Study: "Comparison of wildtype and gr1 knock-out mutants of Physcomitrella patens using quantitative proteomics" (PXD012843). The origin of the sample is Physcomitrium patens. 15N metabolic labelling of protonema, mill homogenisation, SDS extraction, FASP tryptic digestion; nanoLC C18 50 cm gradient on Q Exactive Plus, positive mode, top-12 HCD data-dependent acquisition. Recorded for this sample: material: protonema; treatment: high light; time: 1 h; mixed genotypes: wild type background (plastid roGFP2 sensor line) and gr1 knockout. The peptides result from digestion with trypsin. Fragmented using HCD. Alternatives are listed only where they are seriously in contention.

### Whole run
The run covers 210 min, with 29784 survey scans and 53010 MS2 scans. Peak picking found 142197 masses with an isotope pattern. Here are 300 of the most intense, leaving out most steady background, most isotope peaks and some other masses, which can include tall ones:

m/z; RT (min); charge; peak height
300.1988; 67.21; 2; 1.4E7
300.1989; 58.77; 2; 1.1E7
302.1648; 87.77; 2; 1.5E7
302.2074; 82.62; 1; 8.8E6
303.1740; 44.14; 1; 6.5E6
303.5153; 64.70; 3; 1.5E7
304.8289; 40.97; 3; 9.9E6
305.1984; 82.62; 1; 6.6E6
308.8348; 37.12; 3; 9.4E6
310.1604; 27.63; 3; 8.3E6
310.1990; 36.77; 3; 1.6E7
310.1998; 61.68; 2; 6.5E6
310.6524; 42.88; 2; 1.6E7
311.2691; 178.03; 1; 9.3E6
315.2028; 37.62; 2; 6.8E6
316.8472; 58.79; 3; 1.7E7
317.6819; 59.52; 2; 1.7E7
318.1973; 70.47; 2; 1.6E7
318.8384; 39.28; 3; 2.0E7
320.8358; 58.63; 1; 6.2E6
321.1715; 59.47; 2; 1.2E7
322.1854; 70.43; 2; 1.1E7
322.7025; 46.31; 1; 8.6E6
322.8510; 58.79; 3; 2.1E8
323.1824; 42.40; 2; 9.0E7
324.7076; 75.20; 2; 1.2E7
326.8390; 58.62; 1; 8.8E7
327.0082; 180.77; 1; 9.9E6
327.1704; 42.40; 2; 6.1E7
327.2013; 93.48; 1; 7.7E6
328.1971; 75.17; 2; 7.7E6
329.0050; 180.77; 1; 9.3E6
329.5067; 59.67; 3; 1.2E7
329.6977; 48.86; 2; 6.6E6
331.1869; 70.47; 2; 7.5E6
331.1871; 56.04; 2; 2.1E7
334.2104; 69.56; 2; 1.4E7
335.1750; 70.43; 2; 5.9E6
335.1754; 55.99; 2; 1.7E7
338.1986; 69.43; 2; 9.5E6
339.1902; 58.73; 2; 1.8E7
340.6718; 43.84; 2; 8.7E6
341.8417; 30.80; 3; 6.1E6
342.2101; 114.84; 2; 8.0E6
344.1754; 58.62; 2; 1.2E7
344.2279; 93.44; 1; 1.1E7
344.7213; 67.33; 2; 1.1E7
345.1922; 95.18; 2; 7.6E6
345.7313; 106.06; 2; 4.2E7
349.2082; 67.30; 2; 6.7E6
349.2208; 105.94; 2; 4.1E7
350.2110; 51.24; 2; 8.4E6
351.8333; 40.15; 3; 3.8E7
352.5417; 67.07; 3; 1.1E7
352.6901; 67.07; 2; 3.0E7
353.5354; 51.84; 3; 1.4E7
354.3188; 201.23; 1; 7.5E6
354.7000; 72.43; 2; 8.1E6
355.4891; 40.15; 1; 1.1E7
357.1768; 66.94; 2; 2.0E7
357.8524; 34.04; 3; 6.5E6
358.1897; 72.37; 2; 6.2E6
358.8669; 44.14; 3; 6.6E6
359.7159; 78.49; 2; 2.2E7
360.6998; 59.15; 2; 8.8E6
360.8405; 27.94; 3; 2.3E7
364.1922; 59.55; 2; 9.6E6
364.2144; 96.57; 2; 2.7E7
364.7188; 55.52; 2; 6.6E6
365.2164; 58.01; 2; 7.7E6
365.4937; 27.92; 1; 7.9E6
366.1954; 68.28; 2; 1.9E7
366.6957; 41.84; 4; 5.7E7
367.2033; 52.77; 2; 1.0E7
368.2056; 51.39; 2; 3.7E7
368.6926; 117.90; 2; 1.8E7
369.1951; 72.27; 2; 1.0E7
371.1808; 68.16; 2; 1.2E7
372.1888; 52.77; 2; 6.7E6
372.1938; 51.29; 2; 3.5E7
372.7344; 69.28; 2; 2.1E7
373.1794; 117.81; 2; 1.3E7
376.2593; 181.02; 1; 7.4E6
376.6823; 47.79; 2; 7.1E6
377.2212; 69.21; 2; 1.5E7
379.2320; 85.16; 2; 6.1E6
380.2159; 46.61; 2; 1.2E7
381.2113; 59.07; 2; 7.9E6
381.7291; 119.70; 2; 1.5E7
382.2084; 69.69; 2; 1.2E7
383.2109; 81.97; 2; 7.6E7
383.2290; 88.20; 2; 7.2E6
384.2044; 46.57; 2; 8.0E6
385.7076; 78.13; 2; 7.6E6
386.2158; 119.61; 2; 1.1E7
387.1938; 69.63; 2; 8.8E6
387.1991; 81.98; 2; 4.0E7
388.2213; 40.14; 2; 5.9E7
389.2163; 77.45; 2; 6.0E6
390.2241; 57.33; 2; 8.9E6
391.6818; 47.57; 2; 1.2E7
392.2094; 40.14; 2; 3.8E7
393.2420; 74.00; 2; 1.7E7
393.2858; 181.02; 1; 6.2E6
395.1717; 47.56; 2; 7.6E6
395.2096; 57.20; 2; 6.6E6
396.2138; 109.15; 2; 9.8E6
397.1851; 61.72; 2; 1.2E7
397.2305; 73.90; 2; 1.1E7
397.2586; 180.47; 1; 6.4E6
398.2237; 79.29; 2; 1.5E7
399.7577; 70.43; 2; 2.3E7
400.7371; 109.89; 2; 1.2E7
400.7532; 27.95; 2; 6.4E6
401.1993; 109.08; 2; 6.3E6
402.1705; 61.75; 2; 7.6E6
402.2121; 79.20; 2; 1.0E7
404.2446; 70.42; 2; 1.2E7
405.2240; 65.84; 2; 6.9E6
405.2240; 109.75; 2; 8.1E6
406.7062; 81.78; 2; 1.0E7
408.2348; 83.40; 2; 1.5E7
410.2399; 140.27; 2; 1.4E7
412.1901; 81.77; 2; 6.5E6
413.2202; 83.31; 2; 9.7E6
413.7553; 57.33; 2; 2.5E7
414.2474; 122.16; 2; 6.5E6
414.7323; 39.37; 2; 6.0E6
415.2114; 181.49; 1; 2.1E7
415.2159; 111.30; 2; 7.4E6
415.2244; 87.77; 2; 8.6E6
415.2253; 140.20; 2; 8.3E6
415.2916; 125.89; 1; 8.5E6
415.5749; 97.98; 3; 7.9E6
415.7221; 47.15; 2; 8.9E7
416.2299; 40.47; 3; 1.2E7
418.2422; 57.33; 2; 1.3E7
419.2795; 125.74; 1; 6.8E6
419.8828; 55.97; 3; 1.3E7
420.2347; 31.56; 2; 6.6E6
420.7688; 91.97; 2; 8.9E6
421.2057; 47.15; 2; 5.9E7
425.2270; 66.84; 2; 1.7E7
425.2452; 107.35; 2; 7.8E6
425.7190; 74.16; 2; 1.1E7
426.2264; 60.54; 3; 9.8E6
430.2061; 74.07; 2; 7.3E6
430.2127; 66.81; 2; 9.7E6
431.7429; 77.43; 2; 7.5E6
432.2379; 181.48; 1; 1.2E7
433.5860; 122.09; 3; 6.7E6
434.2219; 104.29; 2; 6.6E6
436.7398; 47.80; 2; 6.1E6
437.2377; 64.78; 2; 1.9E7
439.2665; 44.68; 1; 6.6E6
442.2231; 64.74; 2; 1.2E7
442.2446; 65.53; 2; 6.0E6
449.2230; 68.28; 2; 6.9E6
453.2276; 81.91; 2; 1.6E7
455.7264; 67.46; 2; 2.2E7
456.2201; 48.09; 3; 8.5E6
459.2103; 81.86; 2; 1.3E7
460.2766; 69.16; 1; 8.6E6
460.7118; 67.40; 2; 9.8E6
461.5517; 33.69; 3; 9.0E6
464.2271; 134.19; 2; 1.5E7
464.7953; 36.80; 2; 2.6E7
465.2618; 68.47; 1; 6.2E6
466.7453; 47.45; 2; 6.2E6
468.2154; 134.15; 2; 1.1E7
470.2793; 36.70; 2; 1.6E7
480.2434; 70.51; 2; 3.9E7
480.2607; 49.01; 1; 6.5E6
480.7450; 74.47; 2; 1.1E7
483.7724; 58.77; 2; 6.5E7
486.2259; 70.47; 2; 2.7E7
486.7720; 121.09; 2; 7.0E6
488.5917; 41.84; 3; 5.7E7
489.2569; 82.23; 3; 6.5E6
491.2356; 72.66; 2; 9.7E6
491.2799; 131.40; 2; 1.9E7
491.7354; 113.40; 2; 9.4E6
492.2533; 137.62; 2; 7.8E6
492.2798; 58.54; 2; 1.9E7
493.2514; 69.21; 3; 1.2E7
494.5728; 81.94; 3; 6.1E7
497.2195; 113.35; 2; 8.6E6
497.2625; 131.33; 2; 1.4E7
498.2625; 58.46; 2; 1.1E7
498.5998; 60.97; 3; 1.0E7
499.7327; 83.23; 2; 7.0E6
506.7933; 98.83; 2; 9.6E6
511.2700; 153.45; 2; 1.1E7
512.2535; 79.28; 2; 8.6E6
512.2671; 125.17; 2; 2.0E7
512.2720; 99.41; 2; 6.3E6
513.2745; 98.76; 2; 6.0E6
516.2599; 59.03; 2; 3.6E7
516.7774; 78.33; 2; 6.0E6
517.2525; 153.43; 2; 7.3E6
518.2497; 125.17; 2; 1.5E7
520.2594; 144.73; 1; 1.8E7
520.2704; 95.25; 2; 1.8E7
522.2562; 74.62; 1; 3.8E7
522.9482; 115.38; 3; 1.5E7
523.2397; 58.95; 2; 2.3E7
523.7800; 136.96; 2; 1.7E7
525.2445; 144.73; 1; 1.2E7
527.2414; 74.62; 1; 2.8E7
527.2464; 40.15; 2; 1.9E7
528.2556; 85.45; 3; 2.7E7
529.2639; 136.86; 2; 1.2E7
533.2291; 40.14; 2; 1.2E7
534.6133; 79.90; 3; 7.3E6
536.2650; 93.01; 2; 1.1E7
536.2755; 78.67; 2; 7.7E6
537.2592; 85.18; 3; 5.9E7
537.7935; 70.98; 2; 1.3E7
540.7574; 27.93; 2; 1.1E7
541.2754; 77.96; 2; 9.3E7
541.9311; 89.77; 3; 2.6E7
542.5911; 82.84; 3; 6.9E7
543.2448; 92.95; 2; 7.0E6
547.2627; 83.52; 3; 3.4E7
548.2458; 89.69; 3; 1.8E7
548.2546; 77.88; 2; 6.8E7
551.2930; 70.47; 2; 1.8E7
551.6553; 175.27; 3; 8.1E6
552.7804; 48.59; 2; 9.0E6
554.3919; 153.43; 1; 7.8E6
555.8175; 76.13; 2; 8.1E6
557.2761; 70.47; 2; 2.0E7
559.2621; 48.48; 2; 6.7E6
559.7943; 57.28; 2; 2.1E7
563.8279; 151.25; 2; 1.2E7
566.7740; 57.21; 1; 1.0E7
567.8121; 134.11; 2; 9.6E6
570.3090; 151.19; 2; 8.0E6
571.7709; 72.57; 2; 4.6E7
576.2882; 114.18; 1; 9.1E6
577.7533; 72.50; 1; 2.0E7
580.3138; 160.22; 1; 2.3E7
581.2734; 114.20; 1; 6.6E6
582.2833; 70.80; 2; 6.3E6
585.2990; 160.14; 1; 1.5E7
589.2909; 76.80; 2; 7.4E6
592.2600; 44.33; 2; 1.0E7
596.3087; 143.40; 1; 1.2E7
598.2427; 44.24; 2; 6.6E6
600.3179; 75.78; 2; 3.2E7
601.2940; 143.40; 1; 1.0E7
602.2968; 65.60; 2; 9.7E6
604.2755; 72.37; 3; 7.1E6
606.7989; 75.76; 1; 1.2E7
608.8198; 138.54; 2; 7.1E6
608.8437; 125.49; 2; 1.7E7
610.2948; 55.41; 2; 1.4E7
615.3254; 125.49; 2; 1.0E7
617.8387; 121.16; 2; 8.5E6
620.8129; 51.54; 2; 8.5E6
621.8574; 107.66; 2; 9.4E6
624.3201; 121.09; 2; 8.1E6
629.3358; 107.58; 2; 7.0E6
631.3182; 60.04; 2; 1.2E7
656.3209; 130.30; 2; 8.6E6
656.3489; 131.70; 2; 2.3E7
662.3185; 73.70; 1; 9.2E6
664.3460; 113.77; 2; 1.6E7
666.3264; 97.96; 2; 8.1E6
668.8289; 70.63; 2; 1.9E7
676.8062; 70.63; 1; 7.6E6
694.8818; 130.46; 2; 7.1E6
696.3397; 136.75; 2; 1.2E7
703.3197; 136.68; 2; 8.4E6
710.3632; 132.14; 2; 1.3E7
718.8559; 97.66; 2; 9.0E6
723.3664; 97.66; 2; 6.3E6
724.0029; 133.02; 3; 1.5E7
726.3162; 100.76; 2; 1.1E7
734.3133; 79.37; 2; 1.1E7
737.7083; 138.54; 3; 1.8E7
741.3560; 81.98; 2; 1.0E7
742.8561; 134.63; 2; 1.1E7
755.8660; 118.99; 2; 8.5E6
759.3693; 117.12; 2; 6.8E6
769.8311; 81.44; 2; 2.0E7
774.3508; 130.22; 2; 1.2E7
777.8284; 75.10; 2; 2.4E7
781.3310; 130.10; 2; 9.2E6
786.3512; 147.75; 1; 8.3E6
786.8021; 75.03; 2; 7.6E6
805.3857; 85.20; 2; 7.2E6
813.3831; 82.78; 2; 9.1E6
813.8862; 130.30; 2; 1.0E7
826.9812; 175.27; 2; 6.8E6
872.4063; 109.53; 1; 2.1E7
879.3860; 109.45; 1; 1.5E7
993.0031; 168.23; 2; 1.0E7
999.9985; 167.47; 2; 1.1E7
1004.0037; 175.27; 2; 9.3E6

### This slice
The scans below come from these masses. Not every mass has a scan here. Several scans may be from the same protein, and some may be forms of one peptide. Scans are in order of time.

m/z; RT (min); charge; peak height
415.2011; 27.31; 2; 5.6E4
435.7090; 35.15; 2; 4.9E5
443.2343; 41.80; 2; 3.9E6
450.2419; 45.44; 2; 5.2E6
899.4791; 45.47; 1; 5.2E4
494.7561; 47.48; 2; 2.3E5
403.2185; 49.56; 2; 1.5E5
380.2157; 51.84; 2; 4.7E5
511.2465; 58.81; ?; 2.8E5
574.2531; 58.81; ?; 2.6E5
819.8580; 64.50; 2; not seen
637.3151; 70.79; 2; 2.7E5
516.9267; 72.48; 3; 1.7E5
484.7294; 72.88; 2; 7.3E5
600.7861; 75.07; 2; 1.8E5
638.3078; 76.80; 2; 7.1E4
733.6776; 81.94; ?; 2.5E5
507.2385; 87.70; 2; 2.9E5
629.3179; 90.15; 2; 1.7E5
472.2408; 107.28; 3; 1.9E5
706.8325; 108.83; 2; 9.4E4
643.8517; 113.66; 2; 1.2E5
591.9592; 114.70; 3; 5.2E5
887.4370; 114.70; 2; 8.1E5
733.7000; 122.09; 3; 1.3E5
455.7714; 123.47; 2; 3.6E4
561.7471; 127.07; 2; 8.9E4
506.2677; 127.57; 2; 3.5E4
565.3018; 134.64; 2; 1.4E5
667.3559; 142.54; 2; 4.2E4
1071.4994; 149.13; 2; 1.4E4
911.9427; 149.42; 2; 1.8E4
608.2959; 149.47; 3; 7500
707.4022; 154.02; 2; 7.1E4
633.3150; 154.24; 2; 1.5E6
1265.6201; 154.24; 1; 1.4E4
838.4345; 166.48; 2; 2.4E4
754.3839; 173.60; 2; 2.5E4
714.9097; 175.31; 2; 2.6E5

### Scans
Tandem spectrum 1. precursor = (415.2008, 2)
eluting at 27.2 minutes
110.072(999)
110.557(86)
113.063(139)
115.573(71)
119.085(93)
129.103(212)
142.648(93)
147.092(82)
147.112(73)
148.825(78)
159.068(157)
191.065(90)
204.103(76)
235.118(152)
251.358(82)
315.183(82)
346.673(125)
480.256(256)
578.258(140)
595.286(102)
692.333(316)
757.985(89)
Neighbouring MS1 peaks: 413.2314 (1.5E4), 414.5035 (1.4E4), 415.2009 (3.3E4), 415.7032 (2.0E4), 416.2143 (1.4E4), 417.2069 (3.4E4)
Sequence: HPDTGFR
Probability correct: 0.60
Close rivals: nothing close
Peaks accounted for: immonium H 110.072 | y6 692.333 | y4 480.256 | b2 235.118 | y5-NH3 578.258 | y6^2 346.673 | y5 595.286

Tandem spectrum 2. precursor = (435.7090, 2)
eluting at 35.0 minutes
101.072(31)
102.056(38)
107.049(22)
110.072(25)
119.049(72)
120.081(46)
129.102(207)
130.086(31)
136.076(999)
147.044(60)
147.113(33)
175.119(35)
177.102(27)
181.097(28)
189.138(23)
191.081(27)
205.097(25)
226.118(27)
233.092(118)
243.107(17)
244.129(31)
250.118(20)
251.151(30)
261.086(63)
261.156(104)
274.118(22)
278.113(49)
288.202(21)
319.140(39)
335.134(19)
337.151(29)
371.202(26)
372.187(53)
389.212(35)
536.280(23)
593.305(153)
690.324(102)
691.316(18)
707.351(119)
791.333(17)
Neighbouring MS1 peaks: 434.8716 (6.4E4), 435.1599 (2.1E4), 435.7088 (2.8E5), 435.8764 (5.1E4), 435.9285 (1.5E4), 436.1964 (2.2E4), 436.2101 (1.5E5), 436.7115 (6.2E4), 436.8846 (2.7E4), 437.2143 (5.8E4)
Sequence: YNGFQNK
Probability correct: 0.99
Close rivals: nothing close
Peaks accounted for: immonium Y 136.076 | y1-H2O 129.102 | y5 593.305 | y6 707.351 | y2 261.156 | y6-NH3 690.324 | b2-NH3 261.086 | y3-NH3 372.187 | b2 278.113 | immonium F 120.081 | NGF internal 319.140 | y3 389.212 | y1 147.113 | immonium Q 101.072 | y1-NH3 130.086 | y2-NH3 244.129 | GF-CO internal 177.102 | y3-H2O 371.202 | GF internal 205.097 | y4 536.280 | a2 250.118 | b3 335.134 | QN internal 243.107

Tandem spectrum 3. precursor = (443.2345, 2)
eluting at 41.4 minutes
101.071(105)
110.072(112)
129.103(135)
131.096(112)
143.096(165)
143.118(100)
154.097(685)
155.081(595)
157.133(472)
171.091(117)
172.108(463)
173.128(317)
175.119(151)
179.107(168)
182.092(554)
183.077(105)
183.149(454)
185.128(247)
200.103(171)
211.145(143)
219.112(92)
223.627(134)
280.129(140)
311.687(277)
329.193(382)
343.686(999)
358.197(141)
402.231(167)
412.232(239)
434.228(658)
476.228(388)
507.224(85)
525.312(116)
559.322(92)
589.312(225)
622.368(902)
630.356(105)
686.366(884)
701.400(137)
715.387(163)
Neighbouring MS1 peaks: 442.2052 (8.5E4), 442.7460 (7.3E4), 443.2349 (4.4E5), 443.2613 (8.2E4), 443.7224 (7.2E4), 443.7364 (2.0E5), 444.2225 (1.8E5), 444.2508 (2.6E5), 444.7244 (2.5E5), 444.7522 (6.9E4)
Sequence: QAPIM(+15.99)GPR
Probability correct: 0.99
Close rivals: nothing close
Peaks accounted for: y6^2 343.686 | y6-CH4SO 622.368 | y6 686.366 | prec-H2O^2 434.228 | GP internal 155.081 | b2-H2O 182.092 | a2 172.108 | PI-CO internal 183.149 | y4 476.228 | y3 329.193 | y6-CH4SO^2 311.687 | y4-CH4SO 412.232 | y5 589.312 | b2 200.103 | y1 175.119 | PI internal 211.145 | b3-NH3 280.129 | y5-CH4SO 525.312 | b2-NH3 183.077 | a1 101.071

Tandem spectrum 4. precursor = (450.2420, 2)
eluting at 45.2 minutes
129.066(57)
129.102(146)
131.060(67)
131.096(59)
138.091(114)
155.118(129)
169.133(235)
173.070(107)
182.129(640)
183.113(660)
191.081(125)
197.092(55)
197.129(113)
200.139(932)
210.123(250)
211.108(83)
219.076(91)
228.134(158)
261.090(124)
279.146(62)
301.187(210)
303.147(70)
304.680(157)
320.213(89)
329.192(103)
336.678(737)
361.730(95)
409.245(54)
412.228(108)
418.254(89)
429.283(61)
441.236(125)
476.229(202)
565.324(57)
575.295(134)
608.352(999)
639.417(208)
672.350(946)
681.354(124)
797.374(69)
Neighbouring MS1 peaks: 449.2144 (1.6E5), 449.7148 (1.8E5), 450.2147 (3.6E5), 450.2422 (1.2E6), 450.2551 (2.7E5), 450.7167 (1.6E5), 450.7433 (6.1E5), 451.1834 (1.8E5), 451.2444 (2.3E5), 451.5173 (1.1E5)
Sequence: QVPVM(+15.99)GPR
Probability correct: 0.99
Close rivals: nothing close
Peaks accounted for: y6-CH4SO 608.352 | y6 672.350 | a2 200.139 | y6^2 336.678 | b2-H2O 210.123 | VP-CO internal 169.133 | y4 476.229 | b2 228.134 | y6-CH4SO^2 304.680 | y5 575.295 | prec-H2O^2 441.236 | VP internal 197.129 | y4-CH4SO 412.228 | y3 329.192 | b2-NH3 211.108

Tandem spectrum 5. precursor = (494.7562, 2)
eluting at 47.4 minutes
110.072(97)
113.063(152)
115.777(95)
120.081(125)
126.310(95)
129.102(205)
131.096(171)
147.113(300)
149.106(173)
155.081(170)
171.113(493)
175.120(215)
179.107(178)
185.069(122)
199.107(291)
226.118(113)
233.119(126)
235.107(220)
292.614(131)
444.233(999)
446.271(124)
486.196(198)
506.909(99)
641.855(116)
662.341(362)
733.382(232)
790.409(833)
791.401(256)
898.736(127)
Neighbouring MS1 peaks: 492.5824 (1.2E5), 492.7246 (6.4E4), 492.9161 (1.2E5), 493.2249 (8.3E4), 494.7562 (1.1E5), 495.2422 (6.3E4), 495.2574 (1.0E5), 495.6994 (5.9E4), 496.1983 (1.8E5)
Sequence: TPGASEASIR
Probability correct: 0.99
Close rivals: nothing close
Peaks accounted for: y9^2 444.233 | y8 790.409 | a2 171.113 | y6 662.341 | b2 199.107 | y7 733.382 | y1 175.120 | PG internal 155.081 | y4 446.271 | PGA internal 226.118

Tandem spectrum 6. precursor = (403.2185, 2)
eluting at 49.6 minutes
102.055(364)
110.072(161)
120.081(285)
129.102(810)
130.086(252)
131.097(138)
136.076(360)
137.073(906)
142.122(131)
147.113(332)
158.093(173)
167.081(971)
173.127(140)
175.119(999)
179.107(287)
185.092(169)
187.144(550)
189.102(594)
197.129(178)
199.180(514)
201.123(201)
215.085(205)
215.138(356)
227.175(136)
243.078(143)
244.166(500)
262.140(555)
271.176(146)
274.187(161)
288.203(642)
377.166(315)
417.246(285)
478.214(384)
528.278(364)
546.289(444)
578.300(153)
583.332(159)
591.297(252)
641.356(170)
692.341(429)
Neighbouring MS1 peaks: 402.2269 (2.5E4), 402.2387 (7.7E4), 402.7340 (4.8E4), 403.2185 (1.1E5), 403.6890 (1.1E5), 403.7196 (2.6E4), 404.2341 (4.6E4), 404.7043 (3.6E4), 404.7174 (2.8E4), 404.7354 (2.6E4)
Sequence: unassigned

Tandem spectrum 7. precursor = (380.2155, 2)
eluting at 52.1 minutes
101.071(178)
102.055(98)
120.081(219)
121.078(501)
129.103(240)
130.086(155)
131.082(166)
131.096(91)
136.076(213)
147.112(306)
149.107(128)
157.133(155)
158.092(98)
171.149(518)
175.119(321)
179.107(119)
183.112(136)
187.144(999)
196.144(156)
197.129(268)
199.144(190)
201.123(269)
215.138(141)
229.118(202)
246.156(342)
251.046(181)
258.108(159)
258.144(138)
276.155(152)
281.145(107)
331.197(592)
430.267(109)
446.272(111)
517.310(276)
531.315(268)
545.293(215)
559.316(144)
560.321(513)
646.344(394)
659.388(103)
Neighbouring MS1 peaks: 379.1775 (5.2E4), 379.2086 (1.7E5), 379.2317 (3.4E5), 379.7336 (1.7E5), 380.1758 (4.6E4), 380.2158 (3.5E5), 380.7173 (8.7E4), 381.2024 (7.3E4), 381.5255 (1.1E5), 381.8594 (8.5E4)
Sequence: LDAALEK
Probability correct: 0.95
Close rivals: nothing close
Peaks accounted for: y6 646.344 | y1 147.112 | a2 201.123 | y5 531.315 | y1-H2O 129.103 | b2 229.118 | y1-NH3 130.086 | y2 276.155 | y2-H2O 258.144 | immonium E 102.055

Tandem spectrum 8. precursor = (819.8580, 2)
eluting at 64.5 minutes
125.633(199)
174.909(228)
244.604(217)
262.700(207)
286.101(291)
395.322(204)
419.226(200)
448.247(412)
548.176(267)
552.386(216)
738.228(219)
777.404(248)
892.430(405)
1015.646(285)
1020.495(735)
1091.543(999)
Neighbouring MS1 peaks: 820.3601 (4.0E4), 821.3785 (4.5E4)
Sequence: DSTDEAQDETVATTR
Probability correct: 0.90
Close rivals: nothing close
Peaks accounted for: y10 1091.543 | y9 1020.495 | y4 448.247 | y8 892.430 | b3-H2O 286.101 | b5 548.176 | y7 777.404

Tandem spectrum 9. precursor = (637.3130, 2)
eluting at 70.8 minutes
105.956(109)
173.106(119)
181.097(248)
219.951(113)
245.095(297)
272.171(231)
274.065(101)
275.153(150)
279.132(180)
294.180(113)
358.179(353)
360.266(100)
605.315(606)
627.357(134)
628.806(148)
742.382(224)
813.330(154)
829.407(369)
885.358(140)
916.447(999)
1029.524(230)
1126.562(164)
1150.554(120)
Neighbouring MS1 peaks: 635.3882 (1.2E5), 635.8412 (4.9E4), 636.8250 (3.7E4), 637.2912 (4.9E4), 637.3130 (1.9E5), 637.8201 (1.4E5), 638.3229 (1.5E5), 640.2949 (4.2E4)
Sequence: M(+15.99)PISSDLQNPR
Probability correct: 0.99
Close rivals: nothing close
Peaks accounted for: y8 916.447 | prec-CH4SO^2 605.315 | y7 829.407 | b3 358.179 | b2 245.095 | b2-CH4SO 181.097 | y2 272.171 | y9 1029.524 | y6 742.382 | prec-NH3^2 628.806 | y5 627.357 | b3-CH4SO 294.180

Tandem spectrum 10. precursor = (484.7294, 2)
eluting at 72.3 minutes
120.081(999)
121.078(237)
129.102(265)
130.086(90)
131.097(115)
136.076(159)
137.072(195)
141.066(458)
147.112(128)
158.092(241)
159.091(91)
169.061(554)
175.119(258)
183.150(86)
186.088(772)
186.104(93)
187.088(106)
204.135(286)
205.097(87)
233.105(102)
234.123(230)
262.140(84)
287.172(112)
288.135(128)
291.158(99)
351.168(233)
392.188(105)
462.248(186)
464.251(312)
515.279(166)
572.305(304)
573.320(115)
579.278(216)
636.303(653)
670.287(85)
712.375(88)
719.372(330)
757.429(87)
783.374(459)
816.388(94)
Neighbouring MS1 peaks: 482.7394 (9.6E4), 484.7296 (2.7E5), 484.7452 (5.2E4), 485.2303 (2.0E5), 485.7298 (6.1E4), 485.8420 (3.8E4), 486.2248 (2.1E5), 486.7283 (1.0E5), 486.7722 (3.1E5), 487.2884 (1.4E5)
Sequence: ANFGDLM(+15.99)GK
Probability correct: 0.99
Close rivals: nothing close
Peaks accounted for: immonium F 120.081 | b2 186.088 | y6 636.303 | b2-NH3 169.061 | y7 783.374 | y7-CH4SO 719.372 | y4 464.251 | y6-CH4SO 572.305 | y2 204.135 | y1-H2O 129.102 | a2 158.092 | y3 351.168 | y5 579.278 | y5-CH4SO 515.279 | y1 147.112 | y3-CH4SO 287.172 | y7^2 392.188 | y1-NH3 130.086 | FG internal 205.097

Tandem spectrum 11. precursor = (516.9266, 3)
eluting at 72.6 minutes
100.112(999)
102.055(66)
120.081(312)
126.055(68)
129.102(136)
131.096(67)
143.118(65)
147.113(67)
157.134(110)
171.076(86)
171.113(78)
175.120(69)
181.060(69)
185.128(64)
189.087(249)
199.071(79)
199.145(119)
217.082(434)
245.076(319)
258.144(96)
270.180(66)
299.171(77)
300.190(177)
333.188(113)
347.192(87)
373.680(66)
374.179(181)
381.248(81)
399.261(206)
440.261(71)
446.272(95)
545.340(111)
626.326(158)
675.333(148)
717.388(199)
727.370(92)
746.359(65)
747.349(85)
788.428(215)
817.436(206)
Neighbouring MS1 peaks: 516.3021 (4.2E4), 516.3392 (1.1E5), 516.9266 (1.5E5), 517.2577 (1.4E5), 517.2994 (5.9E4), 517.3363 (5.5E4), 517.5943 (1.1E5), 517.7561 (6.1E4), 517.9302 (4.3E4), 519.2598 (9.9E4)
Sequence: RSPVADTFAQEEAK
Probability correct: 0.90
Close rivals: nothing close
Peaks accounted for: immonium F 120.081 | b6 626.326 | y6 675.333 | y1-H2O 129.102 | b7 727.370 | y3 347.192 | b4 440.261 | y1 147.113 | immonium E 102.055

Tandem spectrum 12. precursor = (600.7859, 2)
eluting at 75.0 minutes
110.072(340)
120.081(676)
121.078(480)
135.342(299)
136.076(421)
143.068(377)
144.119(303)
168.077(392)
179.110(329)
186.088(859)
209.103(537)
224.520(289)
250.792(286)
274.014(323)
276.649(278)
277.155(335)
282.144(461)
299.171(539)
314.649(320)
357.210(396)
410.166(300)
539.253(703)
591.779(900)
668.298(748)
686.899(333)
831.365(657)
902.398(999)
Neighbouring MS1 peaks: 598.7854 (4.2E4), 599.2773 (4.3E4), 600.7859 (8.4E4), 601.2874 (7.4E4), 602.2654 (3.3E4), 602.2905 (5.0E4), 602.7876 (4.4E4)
Sequence: QGIAYEYGSGR
Probability correct: 0.99
Close rivals: nothing close
Peaks accounted for: y8 902.398 | prec-H2O^2 591.779 | b2 186.088 | y6 668.298 | y5 539.253 | y7 831.365 | b3 299.171 | b3-NH3 282.144 | immonium Y 136.076 | b2-H2O 168.077

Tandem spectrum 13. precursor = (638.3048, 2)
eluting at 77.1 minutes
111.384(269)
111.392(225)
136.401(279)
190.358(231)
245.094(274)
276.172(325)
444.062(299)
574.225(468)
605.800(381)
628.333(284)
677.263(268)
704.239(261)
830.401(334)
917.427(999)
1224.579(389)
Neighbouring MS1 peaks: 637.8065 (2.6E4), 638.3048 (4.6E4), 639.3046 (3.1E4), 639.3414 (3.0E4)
Sequence: M(+15.99)PISSDLENPR via the M+1 peak
Probability correct: 0.85
Close rivals: nothing close
Peaks accounted for: y8 917.427 | y7 830.401 | y5 628.333 | b2 245.094

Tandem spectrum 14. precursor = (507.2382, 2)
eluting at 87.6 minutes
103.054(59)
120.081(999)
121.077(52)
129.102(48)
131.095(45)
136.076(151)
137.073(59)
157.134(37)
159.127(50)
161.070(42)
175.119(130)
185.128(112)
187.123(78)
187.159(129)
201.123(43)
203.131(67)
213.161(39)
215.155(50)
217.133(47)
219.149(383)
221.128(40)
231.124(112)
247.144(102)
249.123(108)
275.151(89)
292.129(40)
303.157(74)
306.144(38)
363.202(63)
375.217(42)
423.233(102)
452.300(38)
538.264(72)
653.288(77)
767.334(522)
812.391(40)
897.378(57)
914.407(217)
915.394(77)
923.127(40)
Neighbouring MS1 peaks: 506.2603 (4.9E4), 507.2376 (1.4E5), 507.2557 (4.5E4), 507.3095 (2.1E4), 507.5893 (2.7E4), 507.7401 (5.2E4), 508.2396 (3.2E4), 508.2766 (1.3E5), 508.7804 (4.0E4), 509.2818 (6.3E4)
Sequence: VFNDDTFR
Probability correct: 0.99
Close rivals: nothing close
Peaks accounted for: immonium F 120.081 | y6 767.334 | a2 219.149 | y7 914.407 | y1 175.119 | TF internal 249.123 | y3 423.233 | b2 247.144 | y5 653.288 | y4 538.264 | y7-NH3 897.378 | TF-CO internal 221.128

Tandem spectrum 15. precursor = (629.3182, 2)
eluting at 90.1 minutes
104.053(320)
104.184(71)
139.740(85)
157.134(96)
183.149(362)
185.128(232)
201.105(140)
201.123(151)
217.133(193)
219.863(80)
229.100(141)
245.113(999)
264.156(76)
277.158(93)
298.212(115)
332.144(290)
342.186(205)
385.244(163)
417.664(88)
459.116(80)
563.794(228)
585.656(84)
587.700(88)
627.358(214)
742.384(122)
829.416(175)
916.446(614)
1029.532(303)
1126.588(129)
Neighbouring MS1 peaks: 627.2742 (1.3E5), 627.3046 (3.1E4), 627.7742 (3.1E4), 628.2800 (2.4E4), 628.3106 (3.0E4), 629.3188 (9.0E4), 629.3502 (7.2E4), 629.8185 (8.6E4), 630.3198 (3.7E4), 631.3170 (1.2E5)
Compared with scan 9, the neutral mass is about 15.99 Da lighter. Shared peaks include that scan's y5, y6, y7, y8 and y9. Shifted by that mass: that scan's b2 to 229.100, b3 to 342.186.
Sequence: MPISSDLQNPR
Probability correct: 0.99
Close rivals: nothing close
Peaks accounted for: y8 916.446 | immonium M 104.053 | y9 1029.532 | y10^2 563.794 | y5 627.358 | b3 342.186 | y7 829.416 | IS internal 201.123 | b2 229.100 | a2 201.105 | y10 1126.588 | y6 742.384

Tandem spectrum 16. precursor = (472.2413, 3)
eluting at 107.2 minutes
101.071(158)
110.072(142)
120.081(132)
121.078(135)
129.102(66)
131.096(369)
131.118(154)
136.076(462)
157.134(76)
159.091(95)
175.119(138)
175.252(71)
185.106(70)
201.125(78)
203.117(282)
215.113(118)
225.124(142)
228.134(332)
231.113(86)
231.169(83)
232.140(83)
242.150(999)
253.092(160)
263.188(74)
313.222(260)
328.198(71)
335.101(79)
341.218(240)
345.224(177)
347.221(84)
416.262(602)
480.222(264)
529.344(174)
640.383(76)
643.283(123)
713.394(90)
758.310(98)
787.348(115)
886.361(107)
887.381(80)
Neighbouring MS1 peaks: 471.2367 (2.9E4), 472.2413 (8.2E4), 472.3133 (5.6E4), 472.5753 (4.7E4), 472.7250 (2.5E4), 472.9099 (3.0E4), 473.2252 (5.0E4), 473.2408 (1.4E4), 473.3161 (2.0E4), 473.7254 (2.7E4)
Sequence: HDLNYDQIALGR
Probability correct: 0.99
Close rivals: nothing close
Peaks accounted for: ALG internal 242.150 | y4 416.262 | immonium Y 136.076 | b4 480.222 | y3 345.224 | y5 529.344 | b2 253.092 | immonium Q 101.071 | immonium H 110.072 | y1 175.119 | b5 643.283 | y2-NH3 215.113 | b7 886.361 | b6 758.310 | y2 232.140 | y6-NH3 640.383 | y3-NH3 328.198

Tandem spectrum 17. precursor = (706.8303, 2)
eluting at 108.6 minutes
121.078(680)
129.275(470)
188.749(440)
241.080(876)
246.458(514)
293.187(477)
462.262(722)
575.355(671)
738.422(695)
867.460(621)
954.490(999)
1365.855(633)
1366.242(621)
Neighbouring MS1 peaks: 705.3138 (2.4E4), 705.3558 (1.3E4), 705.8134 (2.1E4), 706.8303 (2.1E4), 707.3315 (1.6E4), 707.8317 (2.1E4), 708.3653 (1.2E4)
Sequence: EEEASEYISISR
Probability correct: 0.90
Close rivals: nothing close
Peaks accounted for: y8 954.490 | b2-H2O 241.080 | y4 462.262 | y6 738.422 | y5 575.355 | y7 867.460

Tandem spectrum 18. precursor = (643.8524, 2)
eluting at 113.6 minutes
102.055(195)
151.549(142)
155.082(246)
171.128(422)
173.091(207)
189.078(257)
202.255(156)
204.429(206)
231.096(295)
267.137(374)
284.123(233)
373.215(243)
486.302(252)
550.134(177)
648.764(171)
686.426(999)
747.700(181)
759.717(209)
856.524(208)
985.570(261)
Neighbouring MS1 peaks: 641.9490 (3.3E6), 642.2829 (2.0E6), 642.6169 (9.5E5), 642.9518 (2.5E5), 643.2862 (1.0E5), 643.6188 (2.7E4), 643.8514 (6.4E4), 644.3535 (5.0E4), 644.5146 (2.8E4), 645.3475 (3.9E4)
Sequence: ATEEGISIIRPT
Probability correct: 0.99
Close rivals: nothing close
Peaks accounted for: y6 686.426 | TE internal 231.096 | y9 985.570 | y4 486.302 | b2-H2O 155.082 | y3 373.215 | b3-H2O 284.123 | y8 856.524 | b2 173.091 | y1-H2O 102.055

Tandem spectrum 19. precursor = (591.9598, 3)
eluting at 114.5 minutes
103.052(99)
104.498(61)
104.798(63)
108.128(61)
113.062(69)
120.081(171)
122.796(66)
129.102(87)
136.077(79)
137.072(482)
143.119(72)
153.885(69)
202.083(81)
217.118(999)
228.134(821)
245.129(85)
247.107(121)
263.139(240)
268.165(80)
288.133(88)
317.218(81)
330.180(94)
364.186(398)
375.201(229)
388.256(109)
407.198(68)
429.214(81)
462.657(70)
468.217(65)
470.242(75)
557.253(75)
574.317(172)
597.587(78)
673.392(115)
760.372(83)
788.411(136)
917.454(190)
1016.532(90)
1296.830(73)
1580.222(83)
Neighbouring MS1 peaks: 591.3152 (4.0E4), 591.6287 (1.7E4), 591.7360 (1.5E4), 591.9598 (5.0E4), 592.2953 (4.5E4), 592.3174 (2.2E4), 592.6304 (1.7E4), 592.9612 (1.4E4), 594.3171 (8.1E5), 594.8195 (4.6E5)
Sequence: QAGSAAASNVEDVADAAVK
Probability correct: 0.90
Close rivals: nothing close
Peaks accounted for: y9 917.454 | y6 574.317 | y8 788.411 | y7 673.392 | y4 388.256 | y10 1016.532 | y1-H2O 129.102 | y3 317.218 | b6-H2O 468.217

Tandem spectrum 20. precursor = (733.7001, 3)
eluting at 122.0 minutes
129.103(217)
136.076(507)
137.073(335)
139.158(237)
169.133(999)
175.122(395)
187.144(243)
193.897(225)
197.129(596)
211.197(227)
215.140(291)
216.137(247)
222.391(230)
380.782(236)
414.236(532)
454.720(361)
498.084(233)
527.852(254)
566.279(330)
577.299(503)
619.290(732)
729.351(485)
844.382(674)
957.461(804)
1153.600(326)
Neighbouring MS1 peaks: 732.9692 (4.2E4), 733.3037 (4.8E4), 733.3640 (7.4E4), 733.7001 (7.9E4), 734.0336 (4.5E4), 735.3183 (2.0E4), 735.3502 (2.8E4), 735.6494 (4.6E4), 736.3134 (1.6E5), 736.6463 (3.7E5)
Sequence: LTSFHEQTTPVIDYYQQK via the M+1 peak
Probability correct: 0.90
Close rivals: nothing close
Peaks accounted for: y7 957.461 | y6 844.382 | b2-H2O 197.129 | immonium Y 136.076 | y9^2 577.299 | y5 729.351 | y9 1153.600 | b2 215.140 | a2 187.144 | y1-H2O 129.103

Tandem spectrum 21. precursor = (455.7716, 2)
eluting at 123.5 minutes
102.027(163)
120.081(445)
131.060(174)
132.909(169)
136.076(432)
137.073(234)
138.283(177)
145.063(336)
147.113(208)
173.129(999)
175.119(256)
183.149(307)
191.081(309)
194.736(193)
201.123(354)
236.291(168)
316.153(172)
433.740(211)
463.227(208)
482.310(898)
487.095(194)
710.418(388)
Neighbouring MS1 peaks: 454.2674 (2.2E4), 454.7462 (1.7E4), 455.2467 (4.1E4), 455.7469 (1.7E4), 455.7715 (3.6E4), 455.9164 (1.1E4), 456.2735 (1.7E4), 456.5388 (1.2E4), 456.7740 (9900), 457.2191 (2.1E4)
Sequence: SLDLPPIR
Probability correct: 0.95
Close rivals: nothing close
Peaks accounted for: a2 173.129 | y4 482.310 | y6 710.418 | b2 201.123 | y1 175.119 | b3 316.153

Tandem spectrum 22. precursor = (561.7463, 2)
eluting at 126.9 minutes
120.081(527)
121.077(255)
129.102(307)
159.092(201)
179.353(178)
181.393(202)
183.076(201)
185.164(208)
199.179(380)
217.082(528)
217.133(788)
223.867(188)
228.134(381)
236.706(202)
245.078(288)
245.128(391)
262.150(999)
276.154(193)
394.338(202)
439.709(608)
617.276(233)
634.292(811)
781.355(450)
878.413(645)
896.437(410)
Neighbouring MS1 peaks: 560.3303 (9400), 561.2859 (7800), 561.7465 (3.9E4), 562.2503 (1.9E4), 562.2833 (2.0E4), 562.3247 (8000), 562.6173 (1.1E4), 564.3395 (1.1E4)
Sequence: DEPFAWDSR
Probability correct: 0.85
Close rivals: nothing close
Peaks accounted for: y2 262.150 | y5 634.292 | PF-CO internal 217.133 | y7 878.413 | y7^2 439.709 | a2 217.082 | immonium F 120.081 | y6 781.355 | PF internal 245.128 | b2 245.078 | immonium W 159.092

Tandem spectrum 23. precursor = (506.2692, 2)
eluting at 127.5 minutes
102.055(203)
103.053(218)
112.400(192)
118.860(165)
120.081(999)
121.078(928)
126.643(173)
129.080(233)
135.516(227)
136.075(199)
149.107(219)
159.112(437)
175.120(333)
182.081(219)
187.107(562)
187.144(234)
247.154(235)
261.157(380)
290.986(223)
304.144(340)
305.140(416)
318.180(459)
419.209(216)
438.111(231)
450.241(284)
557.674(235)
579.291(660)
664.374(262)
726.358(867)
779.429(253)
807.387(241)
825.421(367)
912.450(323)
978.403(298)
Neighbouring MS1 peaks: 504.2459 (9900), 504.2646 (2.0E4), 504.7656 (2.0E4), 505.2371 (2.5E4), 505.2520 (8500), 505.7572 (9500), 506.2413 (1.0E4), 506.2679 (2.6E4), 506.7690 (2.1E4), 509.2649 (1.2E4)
Sequence: VSVFEGFAR
Probability correct: 0.99
Close rivals: nothing close
Peaks accounted for: immonium F 120.081 | y6 726.358 | y5 579.291 | b2 187.107 | a2 159.112 | y7 825.421 | y1 175.120 | y8 912.450 | y4 450.241 | immonium E 102.055

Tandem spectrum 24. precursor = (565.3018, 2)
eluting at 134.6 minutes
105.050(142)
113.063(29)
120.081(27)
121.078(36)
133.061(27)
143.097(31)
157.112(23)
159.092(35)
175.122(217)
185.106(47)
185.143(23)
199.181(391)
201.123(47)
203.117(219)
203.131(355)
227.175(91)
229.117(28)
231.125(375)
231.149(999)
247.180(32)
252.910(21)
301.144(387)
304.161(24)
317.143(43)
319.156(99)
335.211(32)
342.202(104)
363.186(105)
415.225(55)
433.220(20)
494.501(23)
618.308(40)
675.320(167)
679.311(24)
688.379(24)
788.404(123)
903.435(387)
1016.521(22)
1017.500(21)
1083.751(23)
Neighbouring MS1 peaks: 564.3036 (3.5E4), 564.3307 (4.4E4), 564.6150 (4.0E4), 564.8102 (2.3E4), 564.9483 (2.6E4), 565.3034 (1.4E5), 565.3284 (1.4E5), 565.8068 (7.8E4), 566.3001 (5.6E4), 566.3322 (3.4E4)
Sequence: LIDLGWQER
Probability correct: 0.99
Close rivals: nothing close
Peaks accounted for: a2 199.181 | y7 903.435 | y4-NH3^2 301.144 | y1 175.122 | y5 675.320 | y6 788.404 | b3 342.202 | b2 227.175 | ID-CO internal 201.123 | y4 618.308 | immonium W 159.092 | ID internal 229.117 | y2 304.161 | y8 1016.521

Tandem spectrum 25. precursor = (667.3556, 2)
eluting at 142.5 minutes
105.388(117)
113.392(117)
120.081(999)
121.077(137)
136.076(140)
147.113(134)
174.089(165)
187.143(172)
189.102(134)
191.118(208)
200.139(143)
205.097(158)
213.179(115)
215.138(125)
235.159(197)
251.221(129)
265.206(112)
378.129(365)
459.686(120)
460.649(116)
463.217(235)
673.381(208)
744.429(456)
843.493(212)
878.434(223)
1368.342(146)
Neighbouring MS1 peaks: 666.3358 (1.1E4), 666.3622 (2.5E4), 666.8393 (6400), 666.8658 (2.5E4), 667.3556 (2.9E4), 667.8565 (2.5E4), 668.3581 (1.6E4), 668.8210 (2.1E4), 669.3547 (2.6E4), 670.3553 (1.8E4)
Sequence: FDDLVAGLEVQK
Probability correct: 0.90
Close rivals: nothing close
Peaks accounted for: immonium F 120.081 | y7 744.429 | b3 378.129 | y8 843.493 | y6 673.381 | y1 147.113

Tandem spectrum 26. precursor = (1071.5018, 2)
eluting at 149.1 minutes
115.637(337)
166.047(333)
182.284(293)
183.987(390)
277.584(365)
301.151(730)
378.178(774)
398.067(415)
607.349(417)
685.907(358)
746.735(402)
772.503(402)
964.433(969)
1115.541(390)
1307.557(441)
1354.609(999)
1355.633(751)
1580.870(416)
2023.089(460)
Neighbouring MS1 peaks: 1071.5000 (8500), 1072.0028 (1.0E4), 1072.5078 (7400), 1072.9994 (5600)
Sequence: VSNVDC(+57.02)IYNLTNEELC(+57.02)AK
Probability correct: 0.60
Close rivals: nothing close
Peaks accounted for: y11 1354.609 | y8 964.433 | y3 378.178 | b3 301.151

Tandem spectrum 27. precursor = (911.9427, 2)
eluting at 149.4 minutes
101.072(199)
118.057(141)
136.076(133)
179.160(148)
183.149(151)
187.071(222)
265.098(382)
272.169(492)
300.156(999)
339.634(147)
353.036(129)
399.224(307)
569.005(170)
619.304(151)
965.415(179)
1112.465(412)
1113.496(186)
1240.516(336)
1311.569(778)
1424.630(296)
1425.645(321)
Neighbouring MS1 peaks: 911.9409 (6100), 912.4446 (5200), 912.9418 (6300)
Sequence: GELVIAQFSSDNSWNR
Probability correct: 0.90
Close rivals: nothing close
Peaks accounted for: b3 300.156 | y11 1311.569 | y9 1112.465 | y10 1240.516 | y12 13C 1425.645 | b4 399.224 | y12 1424.630 | b2 187.071 | immonium Q 101.072 | y8 965.415

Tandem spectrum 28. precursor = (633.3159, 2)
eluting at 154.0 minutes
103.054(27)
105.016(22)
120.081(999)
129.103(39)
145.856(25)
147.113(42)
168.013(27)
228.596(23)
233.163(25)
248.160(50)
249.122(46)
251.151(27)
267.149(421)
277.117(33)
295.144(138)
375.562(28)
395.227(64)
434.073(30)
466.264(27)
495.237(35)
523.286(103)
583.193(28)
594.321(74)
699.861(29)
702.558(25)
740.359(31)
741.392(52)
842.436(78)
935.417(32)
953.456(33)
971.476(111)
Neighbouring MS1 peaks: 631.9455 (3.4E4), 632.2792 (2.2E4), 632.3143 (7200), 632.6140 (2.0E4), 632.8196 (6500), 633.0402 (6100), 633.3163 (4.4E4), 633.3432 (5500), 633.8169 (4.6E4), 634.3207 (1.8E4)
Sequence: FFETFAGAFTK
Probability correct: 0.99
Close rivals: nothing close
Peaks accounted for: immonium F 120.081 | a2 267.149 | b2 295.144 | y9 971.476 | y5 523.286 | y8 842.436 | y6 594.321 | y3 395.227 | y7 741.392 | y2 248.160 | TF internal 249.122 | y1 147.113 | y1-H2O 129.103 | FE internal 277.117 | y9-H2O 953.456 | y4 466.264

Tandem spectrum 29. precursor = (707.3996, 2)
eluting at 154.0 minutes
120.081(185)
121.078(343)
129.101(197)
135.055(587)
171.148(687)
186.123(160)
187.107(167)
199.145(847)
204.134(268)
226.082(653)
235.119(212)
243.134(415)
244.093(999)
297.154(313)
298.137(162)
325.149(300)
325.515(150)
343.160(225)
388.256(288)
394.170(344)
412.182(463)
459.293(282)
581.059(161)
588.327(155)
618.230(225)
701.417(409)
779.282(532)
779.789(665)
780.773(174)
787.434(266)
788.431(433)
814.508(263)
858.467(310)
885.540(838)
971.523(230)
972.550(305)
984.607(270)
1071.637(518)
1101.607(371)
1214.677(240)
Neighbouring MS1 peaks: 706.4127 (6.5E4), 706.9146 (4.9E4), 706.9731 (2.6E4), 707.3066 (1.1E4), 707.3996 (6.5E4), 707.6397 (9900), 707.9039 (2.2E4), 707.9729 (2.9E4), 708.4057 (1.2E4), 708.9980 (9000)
Sequence: ENVSVALLEAGLAK
Probability correct: 0.99
Close rivals: nothing close
Peaks accounted for: b2 244.093 | y9 885.540 | b2-H2O 226.082 | y11 1071.637 | b4-H2O 412.182 | y7 701.417 | b3-H2O 325.149 | y4 388.256 | y5 459.293 | y10 984.607 | y8 814.508 | b3 343.160 | y1-H2O 129.101

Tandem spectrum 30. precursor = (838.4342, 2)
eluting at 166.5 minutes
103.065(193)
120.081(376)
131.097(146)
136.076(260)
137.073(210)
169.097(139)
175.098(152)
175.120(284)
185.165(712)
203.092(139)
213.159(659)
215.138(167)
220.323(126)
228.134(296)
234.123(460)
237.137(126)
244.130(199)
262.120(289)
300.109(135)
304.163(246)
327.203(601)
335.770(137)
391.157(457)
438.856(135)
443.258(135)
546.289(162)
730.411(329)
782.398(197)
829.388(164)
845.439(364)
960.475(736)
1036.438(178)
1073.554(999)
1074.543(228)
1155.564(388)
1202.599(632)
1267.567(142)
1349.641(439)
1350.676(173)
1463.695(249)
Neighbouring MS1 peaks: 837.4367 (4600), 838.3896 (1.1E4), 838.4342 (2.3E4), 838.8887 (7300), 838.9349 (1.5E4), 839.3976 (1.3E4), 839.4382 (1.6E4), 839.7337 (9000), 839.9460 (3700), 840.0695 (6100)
Sequence: VLNFEIDDAILEER
Probability correct: 0.99
Close rivals: nothing close
Peaks accounted for: y9 1073.554 | y8 960.475 | a2 185.165 | b2 213.159 | y10 1202.599 | b3 327.203 | NF-CO internal 234.123 | y11 1349.641 | immonium F 120.081 | y7 845.439 | y6 730.411 | LN internal 228.134 | NF internal 262.120 | y1 175.120 | y12 1463.695 | y2 304.163 | y4 546.289

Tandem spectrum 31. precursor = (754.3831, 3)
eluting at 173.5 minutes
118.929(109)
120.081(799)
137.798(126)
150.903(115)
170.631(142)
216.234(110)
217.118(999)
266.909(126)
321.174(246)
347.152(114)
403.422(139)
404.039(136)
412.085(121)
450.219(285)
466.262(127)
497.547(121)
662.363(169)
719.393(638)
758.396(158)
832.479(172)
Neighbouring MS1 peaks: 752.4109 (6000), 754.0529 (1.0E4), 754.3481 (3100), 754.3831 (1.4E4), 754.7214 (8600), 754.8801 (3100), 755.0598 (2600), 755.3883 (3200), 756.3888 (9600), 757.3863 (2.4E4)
Sequence: ELPPSAIGDSAGFDALGLVESSK via the M+1 peak
Probability correct: 0.60
Close rivals: nothing close
Peaks accounted for: y2-NH3 217.118 | immonium F 120.081 | y7 719.393 | y4 450.219 | y3 321.174 | y8 832.479 | y6 662.363 | PPSAI internal 466.262

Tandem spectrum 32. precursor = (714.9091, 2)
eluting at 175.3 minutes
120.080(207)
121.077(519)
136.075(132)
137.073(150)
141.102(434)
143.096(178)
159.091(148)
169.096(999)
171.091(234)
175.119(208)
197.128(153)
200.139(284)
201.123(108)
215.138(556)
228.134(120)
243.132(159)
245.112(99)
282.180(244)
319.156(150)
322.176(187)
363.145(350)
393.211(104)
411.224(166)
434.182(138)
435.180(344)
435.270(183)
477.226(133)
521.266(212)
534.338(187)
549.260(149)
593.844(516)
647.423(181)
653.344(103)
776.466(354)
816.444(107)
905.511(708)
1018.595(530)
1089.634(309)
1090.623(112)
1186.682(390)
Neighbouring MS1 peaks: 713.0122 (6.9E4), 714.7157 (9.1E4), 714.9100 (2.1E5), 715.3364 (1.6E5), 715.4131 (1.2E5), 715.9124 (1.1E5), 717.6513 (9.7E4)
Sequence: ELPAIEELVFLR
Probability correct: 0.99
Close rivals: nothing close
Peaks accounted for: PA internal 169.096 | y7 905.511 | a2 215.138 | y8 1018.595 | y10^2 593.844 | PA-CO internal 141.102 | y10 1186.682 | y6 776.466 | y9 1089.634 | LPA internal 282.180 | y1 175.119 | immonium F 120.080 | y4 534.338 | b3-H2O 322.176 | y3 435.270 | y5 647.423 | b4 411.224 | b2 243.132 | b4-H2O 393.211 | b6 653.344

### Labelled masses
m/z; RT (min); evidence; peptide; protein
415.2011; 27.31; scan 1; HPDTGFR (uncertain); Aminotransferase class I/classII large domain-containing protein (A0A2K1L488), if the peptide is right
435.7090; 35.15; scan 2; YNGFQNK; Uncharacterized protein (A9SL09)
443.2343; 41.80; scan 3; QAPIM(+15.99)GPR; a variant or close relative of Uncharacterized protein (A9SL09)
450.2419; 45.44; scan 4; QVPVM(+15.99)GPR; Uncharacterized protein (A9SL09)
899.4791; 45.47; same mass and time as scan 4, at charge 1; QVPVM(+15.99)GPR; Uncharacterized protein (A9SL09)
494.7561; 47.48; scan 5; TPGASEASIR; Ribonuclease (A9TJW2)
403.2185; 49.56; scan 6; unknown; -
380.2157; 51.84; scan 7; LDAALEK; adenylate kinase (A9RQJ3)
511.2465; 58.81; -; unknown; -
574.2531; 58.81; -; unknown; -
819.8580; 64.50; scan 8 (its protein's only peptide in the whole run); DSTDEAQDETVATTR; Uncharacterized protein (A0A2K1KVR2) (rests on one peptide)
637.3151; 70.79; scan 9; M(+15.99)PISSDLQNPR; UDP-glucose 4,6-dehydratase (A0A2K1IDV2)
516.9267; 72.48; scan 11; RSPVADTFAQEEAK; Ribonuclease (A9TJW2)
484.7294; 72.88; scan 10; ANFGDLM(+15.99)GK; Uncharacterized protein (A0A2K1IX92)
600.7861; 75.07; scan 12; QGIAYEYGSGR; UDP-glucose 4,6-dehydratase (A0A2K1IDV2)
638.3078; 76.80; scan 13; M(+15.99)PISSDLENPR via the M+1 peak; UDP-glucose 4,6-dehydratase (A0A2K1IDV2) (or a close relative)
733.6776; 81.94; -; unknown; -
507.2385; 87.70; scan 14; VFNDDTFR; D-3-phosphoglycerate dehydrogenase (A0A2K1L7G3)
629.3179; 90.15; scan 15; MPISSDLQNPR; UDP-glucose 4,6-dehydratase (A0A2K1IDV2)
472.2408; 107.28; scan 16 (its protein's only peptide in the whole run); HDLNYDQIALGR; ndhI (rests on one peptide)
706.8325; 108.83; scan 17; EEEASEYISISR; Aminotransferase class I/classII large domain-containing protein (A0A2K1L488)
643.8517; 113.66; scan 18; ATEEGISIIRPT; Aminotransferase class I/classII large domain-containing protein (A0A2K1L488)
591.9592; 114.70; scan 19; QAGSAAASNVEDVADAAVK; Uncharacterized protein (A0A2K1IX92)
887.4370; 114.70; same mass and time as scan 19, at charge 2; QAGSAAASNVEDVADAAVK; Uncharacterized protein (A0A2K1IX92)
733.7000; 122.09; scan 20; LTSFHEQTTPVIDYYQQK via the M+1 peak; adenylate kinase (A9RQJ3)
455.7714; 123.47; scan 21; SLDLPPIR; PsbP C-terminal domain-containing protein (A0A2K1L2L6)
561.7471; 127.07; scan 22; DEPFAWDSR; Ribonuclease (A9TJW2)
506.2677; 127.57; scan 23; VSVFEGFAR; Aminotransferase class I/classII large domain-containing protein (A0A2K1L488)
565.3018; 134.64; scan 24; LIDLGWQER; UDP-glucose 4,6-dehydratase (A0A2K1IDV2)
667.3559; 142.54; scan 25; FDDLVAGLEVQK; Aminotransferase class I/classII large domain-containing protein (A0A2K1L488)
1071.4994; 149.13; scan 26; VSNVDC(+57.02)IYNLTNEELC(+57.02)AK (uncertain); D-3-phosphoglycerate dehydrogenase (A0A2K1L7G3), if the peptide is right
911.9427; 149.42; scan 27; GELVIAQFSSDNSWNR; Ribonuclease (A9TJW2)
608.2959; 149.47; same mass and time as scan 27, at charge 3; GELVIAQFSSDNSWNR; Ribonuclease (A9TJW2)
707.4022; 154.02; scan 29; ENVSVALLEAGLAK; Ribonuclease (A9TJW2)
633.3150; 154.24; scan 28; FFETFAGAFTK; Uncharacterized protein (A9SL09)
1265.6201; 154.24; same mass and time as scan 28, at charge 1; FFETFAGAFTK; Uncharacterized protein (A9SL09)
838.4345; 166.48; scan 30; VLNFEIDDAILEER; adenylate kinase (A9RQJ3)
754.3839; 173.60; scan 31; ELPPSAIGDSAGFDALGLVESSK via the M+1 peak (uncertain); Ribonuclease (A9TJW2), if the peptide is right
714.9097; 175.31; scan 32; ELPAIEELVFLR; D-3-phosphoglycerate dehydrogenase (A0A2K1L7G3)

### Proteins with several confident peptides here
- Scans 2, 3, 4 and 28: 4 peptides of Uncharacterized protein (LOC112286609, A9SL09) or of its close relatives.
- Scans 5, 11, 22, 27 and 29: 5 peptides of Ribonuclease (LOC112289602, A9TJW2). These scans cover residues 52-60, 145-154, 220-233, 669-682 and 788-803 of its 990 residues. Scan 31 may belong here too.
- Scans 7, 20 and 30: 3 peptides of adenylate kinase (LOC112275717, A9RQJ3). These scans cover residues 126-132, 140-153 and 202-219 of its 257 residues.
- Scans 9, 12, 13, 15 and 24: 4 peptides of UDP-glucose 4,6-dehydratase (LOC112277341, A0A2K1IDV2). These scans cover residues 303-311, 430-440 and 563-573 of its 696 residues. 1 of the peptides could also come from a close relative.
- Scans 10 and 19: 2 peptides of Uncharacterized protein (LOC112272658, A0A2K1IX92). These scans cover residues 140-158 and 169-177 of its 278 residues.
- Scans 14 and 32: 2 peptides of D-3-phosphoglycerate dehydrogenase (LOC112283302, A0A2K1L7G3). These scans cover residues 413-420 and 737-748 of its 749 residues. Scan 26 may belong here too.
- Scans 17, 18, 23 and 25: 4 peptides of Aminotransferase class I/classII large domain-containing protein (LOC112275594, A0A2K1L488). These scans cover residues 262-273, 674-685, 723-731 and 966-977 of its 1082 residues. Scan 1 may belong here too.